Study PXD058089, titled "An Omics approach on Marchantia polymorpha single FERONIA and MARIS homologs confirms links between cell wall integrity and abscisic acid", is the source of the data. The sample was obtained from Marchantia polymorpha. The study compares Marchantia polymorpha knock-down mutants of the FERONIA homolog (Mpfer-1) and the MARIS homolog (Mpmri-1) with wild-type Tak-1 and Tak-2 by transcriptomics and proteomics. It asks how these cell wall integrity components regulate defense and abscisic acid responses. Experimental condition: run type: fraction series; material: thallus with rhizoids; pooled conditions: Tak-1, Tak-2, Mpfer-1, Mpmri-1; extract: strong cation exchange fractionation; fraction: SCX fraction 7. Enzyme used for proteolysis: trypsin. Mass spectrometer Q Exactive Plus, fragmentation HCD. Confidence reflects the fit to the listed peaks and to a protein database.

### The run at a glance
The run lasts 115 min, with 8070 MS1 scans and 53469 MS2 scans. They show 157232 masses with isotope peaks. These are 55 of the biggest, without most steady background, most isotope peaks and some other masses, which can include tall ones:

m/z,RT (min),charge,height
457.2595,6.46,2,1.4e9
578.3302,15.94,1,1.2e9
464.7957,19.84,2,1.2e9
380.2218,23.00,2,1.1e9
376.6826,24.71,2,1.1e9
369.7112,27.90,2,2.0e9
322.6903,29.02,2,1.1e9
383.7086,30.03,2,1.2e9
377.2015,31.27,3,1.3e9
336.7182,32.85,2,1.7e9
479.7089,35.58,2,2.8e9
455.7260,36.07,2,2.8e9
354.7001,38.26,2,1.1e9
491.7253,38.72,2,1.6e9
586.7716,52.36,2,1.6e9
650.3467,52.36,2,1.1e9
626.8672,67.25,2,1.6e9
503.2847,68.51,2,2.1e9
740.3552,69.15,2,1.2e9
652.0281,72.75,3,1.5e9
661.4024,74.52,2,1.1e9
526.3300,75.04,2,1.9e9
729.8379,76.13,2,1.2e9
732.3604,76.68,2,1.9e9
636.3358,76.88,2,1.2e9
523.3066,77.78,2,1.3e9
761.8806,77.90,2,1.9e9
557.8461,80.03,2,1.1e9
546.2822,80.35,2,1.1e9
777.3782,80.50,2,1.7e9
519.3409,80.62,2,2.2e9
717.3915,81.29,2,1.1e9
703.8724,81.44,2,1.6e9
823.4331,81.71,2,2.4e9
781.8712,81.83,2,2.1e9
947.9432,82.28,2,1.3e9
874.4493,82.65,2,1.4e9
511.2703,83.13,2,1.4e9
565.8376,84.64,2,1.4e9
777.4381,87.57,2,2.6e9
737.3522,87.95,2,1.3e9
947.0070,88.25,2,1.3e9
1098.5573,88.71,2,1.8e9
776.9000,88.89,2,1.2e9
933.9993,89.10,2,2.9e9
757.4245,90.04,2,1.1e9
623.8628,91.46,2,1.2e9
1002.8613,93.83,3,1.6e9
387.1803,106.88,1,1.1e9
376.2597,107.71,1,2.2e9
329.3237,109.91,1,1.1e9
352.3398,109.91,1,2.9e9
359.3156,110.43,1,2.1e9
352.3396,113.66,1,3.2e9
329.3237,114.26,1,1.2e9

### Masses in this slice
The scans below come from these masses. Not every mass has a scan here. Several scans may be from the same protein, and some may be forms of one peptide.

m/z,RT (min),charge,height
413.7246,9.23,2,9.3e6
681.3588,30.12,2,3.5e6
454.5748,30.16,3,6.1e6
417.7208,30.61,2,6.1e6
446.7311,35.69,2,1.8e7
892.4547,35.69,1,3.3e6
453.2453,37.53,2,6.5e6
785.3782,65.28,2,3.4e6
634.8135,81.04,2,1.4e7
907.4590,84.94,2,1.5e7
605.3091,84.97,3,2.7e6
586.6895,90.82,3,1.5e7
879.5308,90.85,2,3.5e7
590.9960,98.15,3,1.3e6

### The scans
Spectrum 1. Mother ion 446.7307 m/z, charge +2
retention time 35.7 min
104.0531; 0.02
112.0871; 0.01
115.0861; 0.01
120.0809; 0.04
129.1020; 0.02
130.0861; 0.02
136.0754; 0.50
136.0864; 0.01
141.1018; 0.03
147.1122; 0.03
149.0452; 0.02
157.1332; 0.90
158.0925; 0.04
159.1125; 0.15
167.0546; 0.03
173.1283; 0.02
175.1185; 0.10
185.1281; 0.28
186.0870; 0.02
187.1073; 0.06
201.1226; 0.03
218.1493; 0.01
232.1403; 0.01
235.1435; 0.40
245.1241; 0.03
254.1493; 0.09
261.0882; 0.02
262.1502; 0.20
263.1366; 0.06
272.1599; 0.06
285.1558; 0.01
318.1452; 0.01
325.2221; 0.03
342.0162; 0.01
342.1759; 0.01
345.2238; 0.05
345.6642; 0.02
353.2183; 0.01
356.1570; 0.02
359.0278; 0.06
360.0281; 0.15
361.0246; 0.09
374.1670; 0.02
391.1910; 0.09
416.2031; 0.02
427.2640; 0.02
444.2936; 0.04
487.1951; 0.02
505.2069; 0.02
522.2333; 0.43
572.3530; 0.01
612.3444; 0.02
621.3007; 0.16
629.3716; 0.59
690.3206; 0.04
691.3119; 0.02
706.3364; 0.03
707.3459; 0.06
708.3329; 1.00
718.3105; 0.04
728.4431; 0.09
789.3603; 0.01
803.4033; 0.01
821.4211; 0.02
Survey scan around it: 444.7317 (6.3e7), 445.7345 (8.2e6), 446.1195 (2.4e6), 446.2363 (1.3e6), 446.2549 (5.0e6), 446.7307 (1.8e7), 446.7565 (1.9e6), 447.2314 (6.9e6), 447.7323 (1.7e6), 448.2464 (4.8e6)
Interpreted peaks: y1 +R (175.1185), y2 +S (262.1502), y3 +E (391.1910), y4 +M (522.2333), y5 +V (621.3007), y6 +S (708.3329), y7 +L (821.4211), b2 +AL (185.1281), b3 +S (272.1599), y1-NH3 (158.0925), y2-NH3 (245.1241), y3-NH3 (374.1670), y4-NH3 (505.2069), y6-H2O (690.3206), y6-NH3 (691.3119), y6-H2O 2+ (345.6642), y7-H2O (803.4033), b3-H2O (254.1493), b4-H2O (353.2183), a2 (157.1332), int. SV-CO (159.1125), int. LS-CO (173.1283), int. SV (187.1073), int. LS (201.1226), int. ME (261.0882), int. SVM (318.1452), immonium M (104.0531), immonium R-NH3 (112.0871)
Candidate: ALSVMESR
Certainty: almost certain, 99%
From: BRO1 domain-containing protein (Mp_3g15580, A0AAF6B155)

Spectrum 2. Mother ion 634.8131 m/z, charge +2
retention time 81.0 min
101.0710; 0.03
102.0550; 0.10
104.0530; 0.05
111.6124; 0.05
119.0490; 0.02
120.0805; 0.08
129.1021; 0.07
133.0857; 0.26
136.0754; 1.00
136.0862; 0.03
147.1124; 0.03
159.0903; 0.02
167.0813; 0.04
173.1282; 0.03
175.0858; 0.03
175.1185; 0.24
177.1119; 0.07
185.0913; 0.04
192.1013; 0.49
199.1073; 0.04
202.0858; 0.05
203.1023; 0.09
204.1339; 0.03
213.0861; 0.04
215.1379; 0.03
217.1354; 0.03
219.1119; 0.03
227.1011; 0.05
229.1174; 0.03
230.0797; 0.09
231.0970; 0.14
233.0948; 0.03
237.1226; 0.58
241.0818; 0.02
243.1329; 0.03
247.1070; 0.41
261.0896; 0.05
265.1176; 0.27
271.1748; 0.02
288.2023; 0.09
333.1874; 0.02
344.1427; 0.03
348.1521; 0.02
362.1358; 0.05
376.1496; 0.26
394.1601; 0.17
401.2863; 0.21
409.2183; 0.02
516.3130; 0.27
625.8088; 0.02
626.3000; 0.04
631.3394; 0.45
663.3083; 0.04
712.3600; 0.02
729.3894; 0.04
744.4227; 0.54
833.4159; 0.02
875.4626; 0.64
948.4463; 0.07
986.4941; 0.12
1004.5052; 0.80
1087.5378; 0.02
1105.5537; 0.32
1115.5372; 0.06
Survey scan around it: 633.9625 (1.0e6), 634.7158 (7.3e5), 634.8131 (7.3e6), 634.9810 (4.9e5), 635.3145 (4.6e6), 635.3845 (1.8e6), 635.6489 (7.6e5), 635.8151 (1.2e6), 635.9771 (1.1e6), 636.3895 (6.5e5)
Interpreted peaks: y1 +R (175.1185), y2 +I (288.2023), y3 +I (401.2863), y4 +D (516.3130), y5 +D (631.3394), y6 +L (744.4227), y7 +M (875.4626), y8 +E (1004.5052), y9 +T (1105.5537), b2 +YT (265.1176), b3 +E (394.1601), y2-NH3 (271.1748), y8-H2O (986.4941), y9-H2O (1087.5378), b2-H2O (247.1070), b3-H2O (376.1496), a2 (237.1226), p-H2O 2+ (625.8088), p-NH3 2+ (626.3000), int. TE-CO (203.1023), int. TE-H2O (213.0861), int. LD (229.1174), int. TE (231.0970), int. EM-CO (233.0948), int. EM (261.0896), int. LDD (344.1427), int. TEM (362.1358), immonium E (102.0550), immonium M (104.0530), immonium Y (136.0754)
Candidate: YTEMLDDIIR
Certainty: almost certain, 99%
From: BRO1 domain-containing protein (Mp_3g15580, A0AAF6B155)

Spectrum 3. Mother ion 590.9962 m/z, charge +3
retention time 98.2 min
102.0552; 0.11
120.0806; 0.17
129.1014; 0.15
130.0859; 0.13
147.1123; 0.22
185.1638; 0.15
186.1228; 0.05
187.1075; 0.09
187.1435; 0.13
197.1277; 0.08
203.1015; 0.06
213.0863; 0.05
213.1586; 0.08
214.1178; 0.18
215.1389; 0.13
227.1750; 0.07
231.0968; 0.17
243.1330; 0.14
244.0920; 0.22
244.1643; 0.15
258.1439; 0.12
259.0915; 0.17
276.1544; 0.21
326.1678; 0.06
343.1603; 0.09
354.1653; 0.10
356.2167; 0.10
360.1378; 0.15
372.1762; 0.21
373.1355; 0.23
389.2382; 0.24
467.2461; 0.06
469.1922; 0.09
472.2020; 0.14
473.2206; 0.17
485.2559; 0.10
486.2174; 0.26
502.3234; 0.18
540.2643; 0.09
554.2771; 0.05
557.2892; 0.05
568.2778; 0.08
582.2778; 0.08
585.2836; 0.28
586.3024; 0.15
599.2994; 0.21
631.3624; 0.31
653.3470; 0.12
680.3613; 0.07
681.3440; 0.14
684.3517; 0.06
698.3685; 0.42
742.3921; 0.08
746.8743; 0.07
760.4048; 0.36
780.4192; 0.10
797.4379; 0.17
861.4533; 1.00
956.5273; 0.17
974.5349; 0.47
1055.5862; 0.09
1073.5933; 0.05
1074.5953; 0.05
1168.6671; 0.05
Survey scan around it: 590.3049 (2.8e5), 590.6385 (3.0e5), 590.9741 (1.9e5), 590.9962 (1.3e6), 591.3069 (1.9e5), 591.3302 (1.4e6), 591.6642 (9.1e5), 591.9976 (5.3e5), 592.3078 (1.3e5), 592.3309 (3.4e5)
Interpreted peaks: y1 +K (147.1123), y2 +E (276.1544), y3 +L (389.2382), y4 +L (502.3234), y5 +E (631.3624), y6 +E (760.4048), y7 +T (861.4533), y8 +L (974.5349), b2 +VN (214.1178), b3 +E (343.1603), b4 +E (472.2020), b5 +L (585.2836), b6 +L (698.3685), b7 +V (797.4379), y1-H2O (129.1014), y1-NH3 (130.0859), y2-H2O (258.1439), y6-H2O (742.3921), y8-H2O (956.5273), y9-H2O (1055.5862), b6-H2O (680.3613), b6-NH3 (681.3440), a2 (186.1228), a5 (557.2892), int. LV-CO (185.1638), int. LT-CO (187.1435), int. LT-H2O (197.1277), int. TE-CO (203.1015), int. TE-H2O (213.0863), int. LV (213.1586), int. LT (215.1389), int. LL (227.1750), int. TE (231.0968), int. EL (243.1330), int. NE (244.0920), int. EE (259.0915), int. EEL-H2O (354.1653), int. ELL (356.2167), int. TEE (360.1378), int. EEL (372.1762), int. NEE (373.1355), int. LTEE (473.2206), int. EELL (485.2559), int. NEEL (486.2174), immonium E (102.0552)
Candidate: VNEELLVLTEELLEK
Certainty: almost certain, 99%
From: BRO1 domain-containing protein (Mp_3g15580, A0AAF6B155)

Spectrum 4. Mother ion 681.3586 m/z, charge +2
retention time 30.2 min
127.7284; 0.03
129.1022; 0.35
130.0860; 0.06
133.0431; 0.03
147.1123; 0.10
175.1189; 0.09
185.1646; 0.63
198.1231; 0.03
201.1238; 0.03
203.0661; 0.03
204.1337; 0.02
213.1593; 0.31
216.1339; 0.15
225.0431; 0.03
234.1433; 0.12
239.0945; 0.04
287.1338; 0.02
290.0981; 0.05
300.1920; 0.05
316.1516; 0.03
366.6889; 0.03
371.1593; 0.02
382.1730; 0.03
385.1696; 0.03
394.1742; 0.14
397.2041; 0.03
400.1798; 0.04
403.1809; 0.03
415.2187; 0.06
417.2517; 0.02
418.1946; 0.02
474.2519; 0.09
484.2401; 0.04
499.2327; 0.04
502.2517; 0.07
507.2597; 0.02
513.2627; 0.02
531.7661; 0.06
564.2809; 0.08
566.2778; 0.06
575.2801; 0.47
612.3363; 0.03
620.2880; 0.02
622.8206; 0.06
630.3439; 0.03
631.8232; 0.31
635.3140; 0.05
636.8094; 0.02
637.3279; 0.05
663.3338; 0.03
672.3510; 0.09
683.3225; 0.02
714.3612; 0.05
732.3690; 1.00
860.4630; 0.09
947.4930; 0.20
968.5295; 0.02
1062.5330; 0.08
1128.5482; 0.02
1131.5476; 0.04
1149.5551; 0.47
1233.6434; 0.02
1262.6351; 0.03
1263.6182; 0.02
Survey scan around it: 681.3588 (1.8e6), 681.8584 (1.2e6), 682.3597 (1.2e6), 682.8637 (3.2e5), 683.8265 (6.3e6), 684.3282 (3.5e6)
Interpreted peaks: y1 +K (147.1123), y2 +S (234.1433), y3 +C[Carbamidomethyl] (394.1742), y4 +L (507.2597), y5 +G (564.2809), y6 +A (635.3140), y7 +P (732.3690), y7 2+ (366.6889), y8 +K (860.4630), y9 +S (947.4930), y9 2+ (474.2519), y10 +D (1062.5330), y10 2+ (531.7661), y11 +S (1149.5551), y11 2+ (575.2801), y12 +L (1262.6351), y12 2+ (631.8232), b2 +VL (213.1593), b3 +S (300.1920), b4 +D (415.2187), b5 +S (502.2517), b6 +K (630.3439), b10 (968.5295), y1-H2O (129.1022), y1-NH3 (130.0860), y2-H2O (216.1339), y7-H2O (714.3612), y11-H2O (1131.5476), y11-H2O 2+ (566.2778), y12-H2O 2+ (622.8206), b4-H2O (397.2041), b5-H2O (484.2401), b6-H2O (612.3363), a2 (185.1646), p-H2O 2+ (672.3510), int. LS (201.1238), int. SD (203.0661), int. SDS (290.0981), int. LSD (316.1516), int. LSDS (403.1809), int. SDSK (418.1946), int. PAGLC[Carbamidomethyl] (499.2327), immonium C(cam) (133.0431)
Candidate: VLSDSKPAGLC[Carbamidomethyl]SK
Certainty: almost certain, 99%
From: BRO1 domain-containing protein (Mp_3g15580, A0AAF6B155)

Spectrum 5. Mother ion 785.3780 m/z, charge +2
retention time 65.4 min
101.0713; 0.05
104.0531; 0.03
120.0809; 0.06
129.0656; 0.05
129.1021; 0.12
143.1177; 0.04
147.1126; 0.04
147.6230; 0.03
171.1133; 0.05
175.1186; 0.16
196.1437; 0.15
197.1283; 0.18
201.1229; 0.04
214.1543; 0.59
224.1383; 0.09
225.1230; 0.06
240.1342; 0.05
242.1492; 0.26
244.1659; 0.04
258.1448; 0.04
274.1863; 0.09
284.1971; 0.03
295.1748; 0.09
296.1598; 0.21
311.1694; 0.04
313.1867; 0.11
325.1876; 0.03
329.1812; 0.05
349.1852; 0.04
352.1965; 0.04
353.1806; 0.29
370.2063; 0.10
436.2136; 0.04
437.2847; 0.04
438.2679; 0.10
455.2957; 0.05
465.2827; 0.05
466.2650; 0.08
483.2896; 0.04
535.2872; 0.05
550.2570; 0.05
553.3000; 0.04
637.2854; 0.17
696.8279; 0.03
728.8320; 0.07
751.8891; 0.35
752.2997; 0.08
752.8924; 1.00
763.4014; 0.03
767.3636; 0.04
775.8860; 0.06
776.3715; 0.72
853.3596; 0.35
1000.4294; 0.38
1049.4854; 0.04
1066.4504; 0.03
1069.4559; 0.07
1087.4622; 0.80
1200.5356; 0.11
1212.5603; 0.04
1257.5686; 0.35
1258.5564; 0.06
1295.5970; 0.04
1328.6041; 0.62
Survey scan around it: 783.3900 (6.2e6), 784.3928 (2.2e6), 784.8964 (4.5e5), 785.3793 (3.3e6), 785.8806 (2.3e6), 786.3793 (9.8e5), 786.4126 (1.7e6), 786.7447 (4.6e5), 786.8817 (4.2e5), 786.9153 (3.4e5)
Interpreted peaks: y1 +R (175.1186), y3 +SS (349.1852), y4 +S (436.2136), y5 +N (550.2570), y6 +S (637.2854), y8 +TD (853.3596), y9 +F (1000.4294), y10 +S (1087.4622), y11 +L (1200.5356), y12 +G (1257.5686), y13 +A (1328.6041), b2 +QI (242.1492), b3 +A (313.1867), b4 +G (370.2063), b5 +L (483.2896), y10-H2O (1069.4559), b2-H2O (224.1383), b2-NH3 (225.1230), b3-H2O (295.1748), b3-NH3 (296.1598), b4-H2O (352.1965), b4-NH3 (353.1806), b5-H2O (465.2827), b5-NH3 (466.2650), b6-NH3 (553.3000), a1 (101.0713), a2 (214.1543), a5 (455.2957), p-H2O 2+ (776.3715), int. AG (129.0656), int. GL-CO (143.1177), int. GL (171.1133), int. LS (201.1229), int. GLS-H2O (240.1342), int. GLS (258.1448), int. AGLS (329.1812), immonium F (120.0809)
Candidate: QIAGLSFTDSNSSSR
Certainty: almost certain, 99%
From: a variant or close relative of BRO1 domain-containing protein (Mp_3g15580, A0AAF6B155)

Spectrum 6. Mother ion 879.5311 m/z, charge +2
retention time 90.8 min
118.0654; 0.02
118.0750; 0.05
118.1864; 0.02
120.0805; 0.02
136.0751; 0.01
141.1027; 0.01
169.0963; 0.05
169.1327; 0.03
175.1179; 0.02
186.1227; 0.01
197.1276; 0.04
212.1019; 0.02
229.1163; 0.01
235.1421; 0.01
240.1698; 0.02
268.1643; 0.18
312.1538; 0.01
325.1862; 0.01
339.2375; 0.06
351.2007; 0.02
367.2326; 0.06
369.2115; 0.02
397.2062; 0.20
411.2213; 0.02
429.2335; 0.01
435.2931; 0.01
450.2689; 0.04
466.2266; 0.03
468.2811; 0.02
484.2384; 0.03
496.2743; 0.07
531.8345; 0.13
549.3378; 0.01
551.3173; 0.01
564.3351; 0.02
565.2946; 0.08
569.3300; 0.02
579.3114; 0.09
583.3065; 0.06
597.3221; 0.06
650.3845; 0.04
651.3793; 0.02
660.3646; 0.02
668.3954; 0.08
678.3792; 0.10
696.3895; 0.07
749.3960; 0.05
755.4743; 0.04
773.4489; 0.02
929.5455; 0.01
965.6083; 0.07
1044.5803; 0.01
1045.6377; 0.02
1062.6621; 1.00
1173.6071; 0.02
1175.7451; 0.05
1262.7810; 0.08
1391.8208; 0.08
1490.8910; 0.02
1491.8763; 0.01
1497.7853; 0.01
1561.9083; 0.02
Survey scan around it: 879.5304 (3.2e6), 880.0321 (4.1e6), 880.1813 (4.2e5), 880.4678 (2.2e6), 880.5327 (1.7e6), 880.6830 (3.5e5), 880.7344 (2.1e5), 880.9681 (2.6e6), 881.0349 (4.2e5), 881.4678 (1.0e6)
Interpreted peaks: y1 +R (175.1179), y7 (755.4743), y9 +PL (965.6083), y10 +P (1062.6621), y10 2+ (531.8345), y11 +L (1175.7451), y12 +S (1262.7810), y13 +E (1391.8208), y14 +V (1490.8910), b2 +VP (197.1276), b3 +A (268.1643), b4 +V (367.2326), b5 +E (496.2743), b6 +S (583.3065), b7 +L (696.3895), y10-NH3 (1045.6377), b6-H2O (565.2946), b7-H2O (678.3792), a2 (169.1327), a3 (240.1698), a4 (339.2375), a5 (468.2811), a7 (668.3954), int. PA-CO (141.1027), int. PA (169.0963), int. VE (229.1163), int. PTAV (369.2115), int. PAVE (397.2062), int. VESL (429.2335), int. PAVES (484.2384), int. PAVESL (597.3221)
Candidate: VPAVESLPPLPTAVLVR
Certainty: almost certain, 99%
From: BRO1 domain-containing protein (Mp_3g15580, A0AAF6B155)

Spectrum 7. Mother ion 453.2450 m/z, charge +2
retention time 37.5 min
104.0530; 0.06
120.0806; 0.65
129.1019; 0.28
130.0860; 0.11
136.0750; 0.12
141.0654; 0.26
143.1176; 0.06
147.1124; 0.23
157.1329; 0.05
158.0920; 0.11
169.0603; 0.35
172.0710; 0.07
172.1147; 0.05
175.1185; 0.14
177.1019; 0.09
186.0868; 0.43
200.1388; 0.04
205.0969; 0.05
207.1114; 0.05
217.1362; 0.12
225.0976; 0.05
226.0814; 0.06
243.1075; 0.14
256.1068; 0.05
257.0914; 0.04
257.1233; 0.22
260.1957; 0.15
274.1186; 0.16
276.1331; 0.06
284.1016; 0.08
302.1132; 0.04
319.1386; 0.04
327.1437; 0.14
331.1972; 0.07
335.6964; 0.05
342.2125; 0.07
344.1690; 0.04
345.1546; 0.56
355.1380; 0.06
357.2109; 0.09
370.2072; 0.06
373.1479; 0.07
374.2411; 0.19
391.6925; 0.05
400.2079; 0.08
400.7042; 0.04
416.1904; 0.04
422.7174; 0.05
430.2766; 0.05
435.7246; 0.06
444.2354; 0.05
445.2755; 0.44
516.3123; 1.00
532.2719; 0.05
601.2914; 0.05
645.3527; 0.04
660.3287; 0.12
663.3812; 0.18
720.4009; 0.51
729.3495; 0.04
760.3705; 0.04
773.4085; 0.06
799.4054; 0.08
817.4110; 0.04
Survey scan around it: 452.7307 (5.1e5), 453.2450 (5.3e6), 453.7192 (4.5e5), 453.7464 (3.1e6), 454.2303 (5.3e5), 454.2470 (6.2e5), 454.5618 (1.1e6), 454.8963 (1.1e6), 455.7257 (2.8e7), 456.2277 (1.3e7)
Interpreted peaks: y1 +K (147.1124), y2 +L (260.1957), y3 +N (374.2411), y4 +A (445.2755), y5 +A (516.3123), y6 +F (663.3812), y7 +G (720.4009), b2 +AN (186.0868), b3 +G (243.1075), y1-H2O (129.1019), y1-NH3 (130.0860), y3-NH3 (357.2109), y8-NH3 (817.4110), b2-NH3 (169.0603), b3-H2O (225.0976), b3-NH3 (226.0814), b4-NH3 (373.1479), a2 (158.0920), p-H2O 2+ (444.2354), int. NG (172.0710), int. GF-CO (177.1019), int. GF (205.0969), int. AAN (257.1233), int. GFA (276.1331), int. NGF (319.1386), int. AANL (370.2072), immonium F (120.0806)
Candidate: ANGFAANLK
Certainty: almost certain, 99%
From: BRO1 domain-containing protein (Mp_3g15580, A0AAF6B155)

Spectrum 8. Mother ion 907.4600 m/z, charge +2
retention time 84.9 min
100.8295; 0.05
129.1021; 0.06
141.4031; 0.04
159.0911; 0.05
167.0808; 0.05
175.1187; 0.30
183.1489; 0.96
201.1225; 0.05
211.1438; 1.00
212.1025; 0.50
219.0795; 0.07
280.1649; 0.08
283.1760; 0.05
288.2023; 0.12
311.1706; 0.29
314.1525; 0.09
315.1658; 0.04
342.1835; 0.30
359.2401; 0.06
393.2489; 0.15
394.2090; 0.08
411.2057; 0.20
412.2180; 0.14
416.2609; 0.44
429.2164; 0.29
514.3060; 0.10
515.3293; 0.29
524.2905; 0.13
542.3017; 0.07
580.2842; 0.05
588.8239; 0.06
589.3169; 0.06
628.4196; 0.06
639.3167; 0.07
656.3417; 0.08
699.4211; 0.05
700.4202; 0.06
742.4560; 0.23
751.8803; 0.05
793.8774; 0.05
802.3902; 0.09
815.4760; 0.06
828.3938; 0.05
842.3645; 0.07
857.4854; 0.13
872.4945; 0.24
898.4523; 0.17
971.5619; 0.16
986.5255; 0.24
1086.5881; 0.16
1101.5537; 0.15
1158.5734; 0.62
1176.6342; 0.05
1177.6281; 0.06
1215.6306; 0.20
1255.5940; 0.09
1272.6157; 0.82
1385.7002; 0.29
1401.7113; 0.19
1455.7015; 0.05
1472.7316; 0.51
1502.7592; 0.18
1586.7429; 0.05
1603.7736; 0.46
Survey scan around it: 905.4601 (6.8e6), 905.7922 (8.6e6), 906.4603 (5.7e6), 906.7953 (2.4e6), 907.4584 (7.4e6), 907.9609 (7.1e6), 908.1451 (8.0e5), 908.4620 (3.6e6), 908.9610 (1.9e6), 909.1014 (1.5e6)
Interpreted peaks: y1 +R (175.1187), y2 +L (288.2023), y3 +A (359.2401), y4 +G (416.2609), y5 +V (515.3293), y6 +I (628.4196), y7 +N (742.4560), y8 +D (857.4854), y9 +E (986.5255), y10 +D (1101.5537), y11 +G (1158.5734), y12 +N (1272.6157), y13 +L (1385.7002), y14 +S (1472.7316), y15 +M (1603.7736), y15 2+ (802.3902), b2 +PI (211.1438), b3 +M (342.1835), b4 +S (429.2164), b5 +L (542.3017), b6 +N (656.3417), b8 +GD (828.3938), y12-NH3 (1255.5940), y15-NH3 (1586.7429), y15-NH3 2+ (793.8774), b4-H2O (411.2057), b5-H2O (524.2905), b6-NH3 (639.3167), a2 (183.1489), a5 (514.3060), p-H2O 2+ (898.4523), int. SL (201.1225), int. MS (219.0795), int. SLN (315.1658)
Candidate: PIMSLNGDEDNIVGALR
Certainty: almost certain, 99%
From: BRO1 domain-containing protein (Mp_3g15580, A0AAF6B155)

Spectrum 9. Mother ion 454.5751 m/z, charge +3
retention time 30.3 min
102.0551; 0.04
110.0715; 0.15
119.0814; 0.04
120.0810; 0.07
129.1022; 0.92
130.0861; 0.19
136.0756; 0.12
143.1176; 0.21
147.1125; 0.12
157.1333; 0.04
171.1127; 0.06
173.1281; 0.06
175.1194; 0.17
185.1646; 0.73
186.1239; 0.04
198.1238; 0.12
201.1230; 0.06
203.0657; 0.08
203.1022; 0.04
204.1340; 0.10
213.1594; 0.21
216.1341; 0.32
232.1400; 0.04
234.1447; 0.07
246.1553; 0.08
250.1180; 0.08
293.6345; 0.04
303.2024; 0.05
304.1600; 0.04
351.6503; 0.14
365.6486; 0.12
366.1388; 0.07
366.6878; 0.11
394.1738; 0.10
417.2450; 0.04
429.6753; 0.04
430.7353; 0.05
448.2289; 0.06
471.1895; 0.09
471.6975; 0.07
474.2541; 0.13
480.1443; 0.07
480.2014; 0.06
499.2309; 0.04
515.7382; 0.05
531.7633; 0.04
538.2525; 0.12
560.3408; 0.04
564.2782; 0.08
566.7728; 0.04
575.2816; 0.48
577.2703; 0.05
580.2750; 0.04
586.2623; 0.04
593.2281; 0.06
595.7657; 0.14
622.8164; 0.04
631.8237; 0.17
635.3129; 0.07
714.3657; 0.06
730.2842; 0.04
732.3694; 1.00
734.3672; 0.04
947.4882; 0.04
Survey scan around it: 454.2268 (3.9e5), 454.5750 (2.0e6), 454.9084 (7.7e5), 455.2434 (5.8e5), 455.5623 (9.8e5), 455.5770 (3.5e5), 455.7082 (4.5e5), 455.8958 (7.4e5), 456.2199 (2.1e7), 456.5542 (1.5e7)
Same neutral mass as scan 4, in a different charge state and at about the same time. The peaks in common include that scan's y6, y7, y7 2+, y9, y9 2+, y10 2+, y11 2+ and y12 2+.
Interpreted peaks: y1 +K (147.1125), y2 +S (234.1447), y3 +C[Carbamidomethyl] (394.1738), y5 +GL (564.2782), y6 +A (635.3129), y7 +P (732.3694), y7 2+ (366.6878), y8 2+ +K (430.7353), y9 +S (947.4882), y9 2+ (474.2541), y10 2+ +D (531.7633), y11 2+ +S (575.2816), y12 2+ +L (631.8237), b2 +VL (213.1594), y1-H2O (129.1022), y1-NH3 (130.0861), y2-H2O (216.1341), y7-H2O (714.3657), y11-NH3 2+ (566.7728), y12-H2O 2+ (622.8164), a2 (185.1646), int. GL-CO (143.1176), int. GL (171.1127), int. LS-CO (173.1281), int. LS (201.1230), int. SD (203.0657), int. PAGLC[Carbamidomethyl] (499.2309), int. PAGLC[Carbamidomethyl]S (586.2623)
Candidate: VLSDSKPAGLC[Carbamidomethyl]SK
Certainty: almost certain, 99%
From: BRO1 domain-containing protein (Mp_3g15580, A0AAF6B155)

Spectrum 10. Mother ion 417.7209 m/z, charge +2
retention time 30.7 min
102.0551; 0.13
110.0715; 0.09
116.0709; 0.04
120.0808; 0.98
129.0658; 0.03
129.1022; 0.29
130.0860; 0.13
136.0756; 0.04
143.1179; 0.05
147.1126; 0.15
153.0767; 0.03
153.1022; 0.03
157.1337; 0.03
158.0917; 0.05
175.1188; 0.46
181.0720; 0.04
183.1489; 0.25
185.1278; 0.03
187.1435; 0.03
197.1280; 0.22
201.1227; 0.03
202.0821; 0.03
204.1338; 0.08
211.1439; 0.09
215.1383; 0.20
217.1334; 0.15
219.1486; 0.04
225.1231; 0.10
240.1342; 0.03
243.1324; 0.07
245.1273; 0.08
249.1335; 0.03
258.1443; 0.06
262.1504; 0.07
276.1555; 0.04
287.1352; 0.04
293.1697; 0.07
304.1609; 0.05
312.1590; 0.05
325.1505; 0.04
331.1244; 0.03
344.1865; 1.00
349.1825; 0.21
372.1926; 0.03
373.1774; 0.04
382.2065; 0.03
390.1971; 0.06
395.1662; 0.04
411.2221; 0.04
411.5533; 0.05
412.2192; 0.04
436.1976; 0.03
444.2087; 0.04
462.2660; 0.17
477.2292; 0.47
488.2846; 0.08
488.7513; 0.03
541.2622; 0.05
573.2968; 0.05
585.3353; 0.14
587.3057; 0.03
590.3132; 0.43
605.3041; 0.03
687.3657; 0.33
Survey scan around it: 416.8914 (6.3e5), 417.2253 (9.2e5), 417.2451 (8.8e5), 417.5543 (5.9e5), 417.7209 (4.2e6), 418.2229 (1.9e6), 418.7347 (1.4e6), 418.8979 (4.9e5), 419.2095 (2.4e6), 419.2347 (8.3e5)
Interpreted peaks: y1 +K (147.1126), y2 +E (276.1555), y3 +N (390.1971), y4 +S (477.2292), y5 +I (590.3132), y6 +P (687.3657), y6 2+ (344.1865), b2 +FP (245.1273), y1-H2O (129.1022), y1-NH3 (130.0860), y2-H2O (258.1443), a2 (217.1334), int. PI-CO (183.1489), int. IS (201.1227), int. SN (202.0821), int. PI (211.1439), int. SNE (331.1244), int. PISN (412.2192), int. ISNE (444.2087), int. PISNE (541.2622), immonium E (102.0551), immonium F (120.0808)
Candidate: FPISNEK
Certainty: almost certain, 98%
From: BRO1 domain-containing protein (Mp_3g15580, A0AAF6B155)

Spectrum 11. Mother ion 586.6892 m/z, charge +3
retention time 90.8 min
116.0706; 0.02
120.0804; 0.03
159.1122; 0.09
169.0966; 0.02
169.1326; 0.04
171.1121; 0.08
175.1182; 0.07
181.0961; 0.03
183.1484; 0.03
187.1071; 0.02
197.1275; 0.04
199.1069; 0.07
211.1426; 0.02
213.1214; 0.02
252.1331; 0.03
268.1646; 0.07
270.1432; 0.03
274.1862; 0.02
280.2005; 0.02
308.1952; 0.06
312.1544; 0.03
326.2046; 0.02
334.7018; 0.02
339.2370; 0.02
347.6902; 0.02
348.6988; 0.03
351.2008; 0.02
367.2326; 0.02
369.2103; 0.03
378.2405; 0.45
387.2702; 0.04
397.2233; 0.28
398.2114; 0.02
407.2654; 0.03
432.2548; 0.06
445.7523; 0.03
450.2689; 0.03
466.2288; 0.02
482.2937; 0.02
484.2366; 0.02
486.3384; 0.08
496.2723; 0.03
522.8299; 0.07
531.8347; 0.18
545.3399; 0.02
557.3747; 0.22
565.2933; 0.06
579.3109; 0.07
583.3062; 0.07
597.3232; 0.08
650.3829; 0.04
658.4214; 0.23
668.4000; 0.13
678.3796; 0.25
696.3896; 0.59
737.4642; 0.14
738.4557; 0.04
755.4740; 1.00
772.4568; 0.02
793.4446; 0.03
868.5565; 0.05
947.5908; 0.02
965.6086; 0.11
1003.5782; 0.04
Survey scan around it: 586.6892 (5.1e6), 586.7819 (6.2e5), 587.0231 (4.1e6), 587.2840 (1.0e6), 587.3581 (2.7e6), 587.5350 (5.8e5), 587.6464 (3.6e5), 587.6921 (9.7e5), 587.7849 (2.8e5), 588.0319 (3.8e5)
Same neutral mass as scan 6, in a different charge state and at about the same time. Shared peaks include that scan's b4, b5, b6, b7, y1, y7, y9 and y10 2+.
Interpreted peaks: y1 +R (175.1182), y2 +V (274.1862), y3 +L (387.2702), y4 +V (486.3384), y5 +A (557.3747), y6 +T (658.4214), y7 +P (755.4740), y7 2+ (378.2405), y8 +L (868.5565), y9 +P (965.6086), y10 2+ +P (531.8347), b2 +VP (197.1275), b3 +A (268.1646), b4 +V (367.2326), b5 +E (496.2723), b6 +S (583.3062), b7 +L (696.3896), b8 +P (793.4446), b10 +PL (1003.5782), y7-H2O (737.4642), y9-H2O (947.5908), y10-H2O 2+ (522.8299), y15-H2O 2+ (772.4568), b6-H2O (565.2933), b7-H2O (678.3796), a2 (169.1326), a4 (339.2370), int. PA (169.0966), int. AV (171.1121), int. PT-H2O (181.0961), int. LP-CO (183.1484), int. PT (199.1069), int. LP (211.1426), int. PTA-H2O (252.1331), int. PTA (270.1432), int. LPP (308.1952), int. PTAV (369.2103), int. PTAVL (482.2937), int. PAVES (484.2366), int. PAVESL (597.3232)
Candidate: VPAVESLPPLPTAVLVR
Certainty: almost certain, 98%
From: BRO1 domain-containing protein (Mp_3g15580, A0AAF6B155)

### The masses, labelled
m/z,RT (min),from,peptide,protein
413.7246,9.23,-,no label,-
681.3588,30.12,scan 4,VLSDSKPAGLC[Carbamidomethyl]SK,BRO1 domain-containing protein (A0AAF6B155)
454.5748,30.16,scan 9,VLSDSKPAGLC[Carbamidomethyl]SK,BRO1 domain-containing protein (A0AAF6B155)
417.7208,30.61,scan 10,FPISNEK,BRO1 domain-containing protein (A0AAF6B155)
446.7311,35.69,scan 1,ALSVMESR,BRO1 domain-containing protein (A0AAF6B155)
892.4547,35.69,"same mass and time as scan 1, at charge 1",ALSVMESR,BRO1 domain-containing protein (A0AAF6B155)
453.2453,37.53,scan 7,ANGFAANLK,BRO1 domain-containing protein (A0AAF6B155)
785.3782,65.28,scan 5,QIAGLSFTDSNSSSR,a variant or close relative of BRO1 domain-containing protein (A0AAF6B155)
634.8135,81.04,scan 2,YTEMLDDIIR,BRO1 domain-containing protein (A0AAF6B155)
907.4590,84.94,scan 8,PIMSLNGDEDNIVGALR,BRO1 domain-containing protein (A0AAF6B155)
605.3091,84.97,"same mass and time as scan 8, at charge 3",PIMSLNGDEDNIVGALR,BRO1 domain-containing protein (A0AAF6B155)
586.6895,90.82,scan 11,VPAVESLPPLPTAVLVR,BRO1 domain-containing protein (A0AAF6B155)
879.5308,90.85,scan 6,VPAVESLPPLPTAVLVR,BRO1 domain-containing protein (A0AAF6B155)
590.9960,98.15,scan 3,VNEELLVLTEELLEK,BRO1 domain-containing protein (A0AAF6B155)

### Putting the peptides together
- Scans 1, 2, 3, 4, 5, 6, 7, 8, 9, 10 and 11: 9 peptides of BRO1 domain-containing protein (Mp_3g15580, A0AAF6B155) or of its close relatives.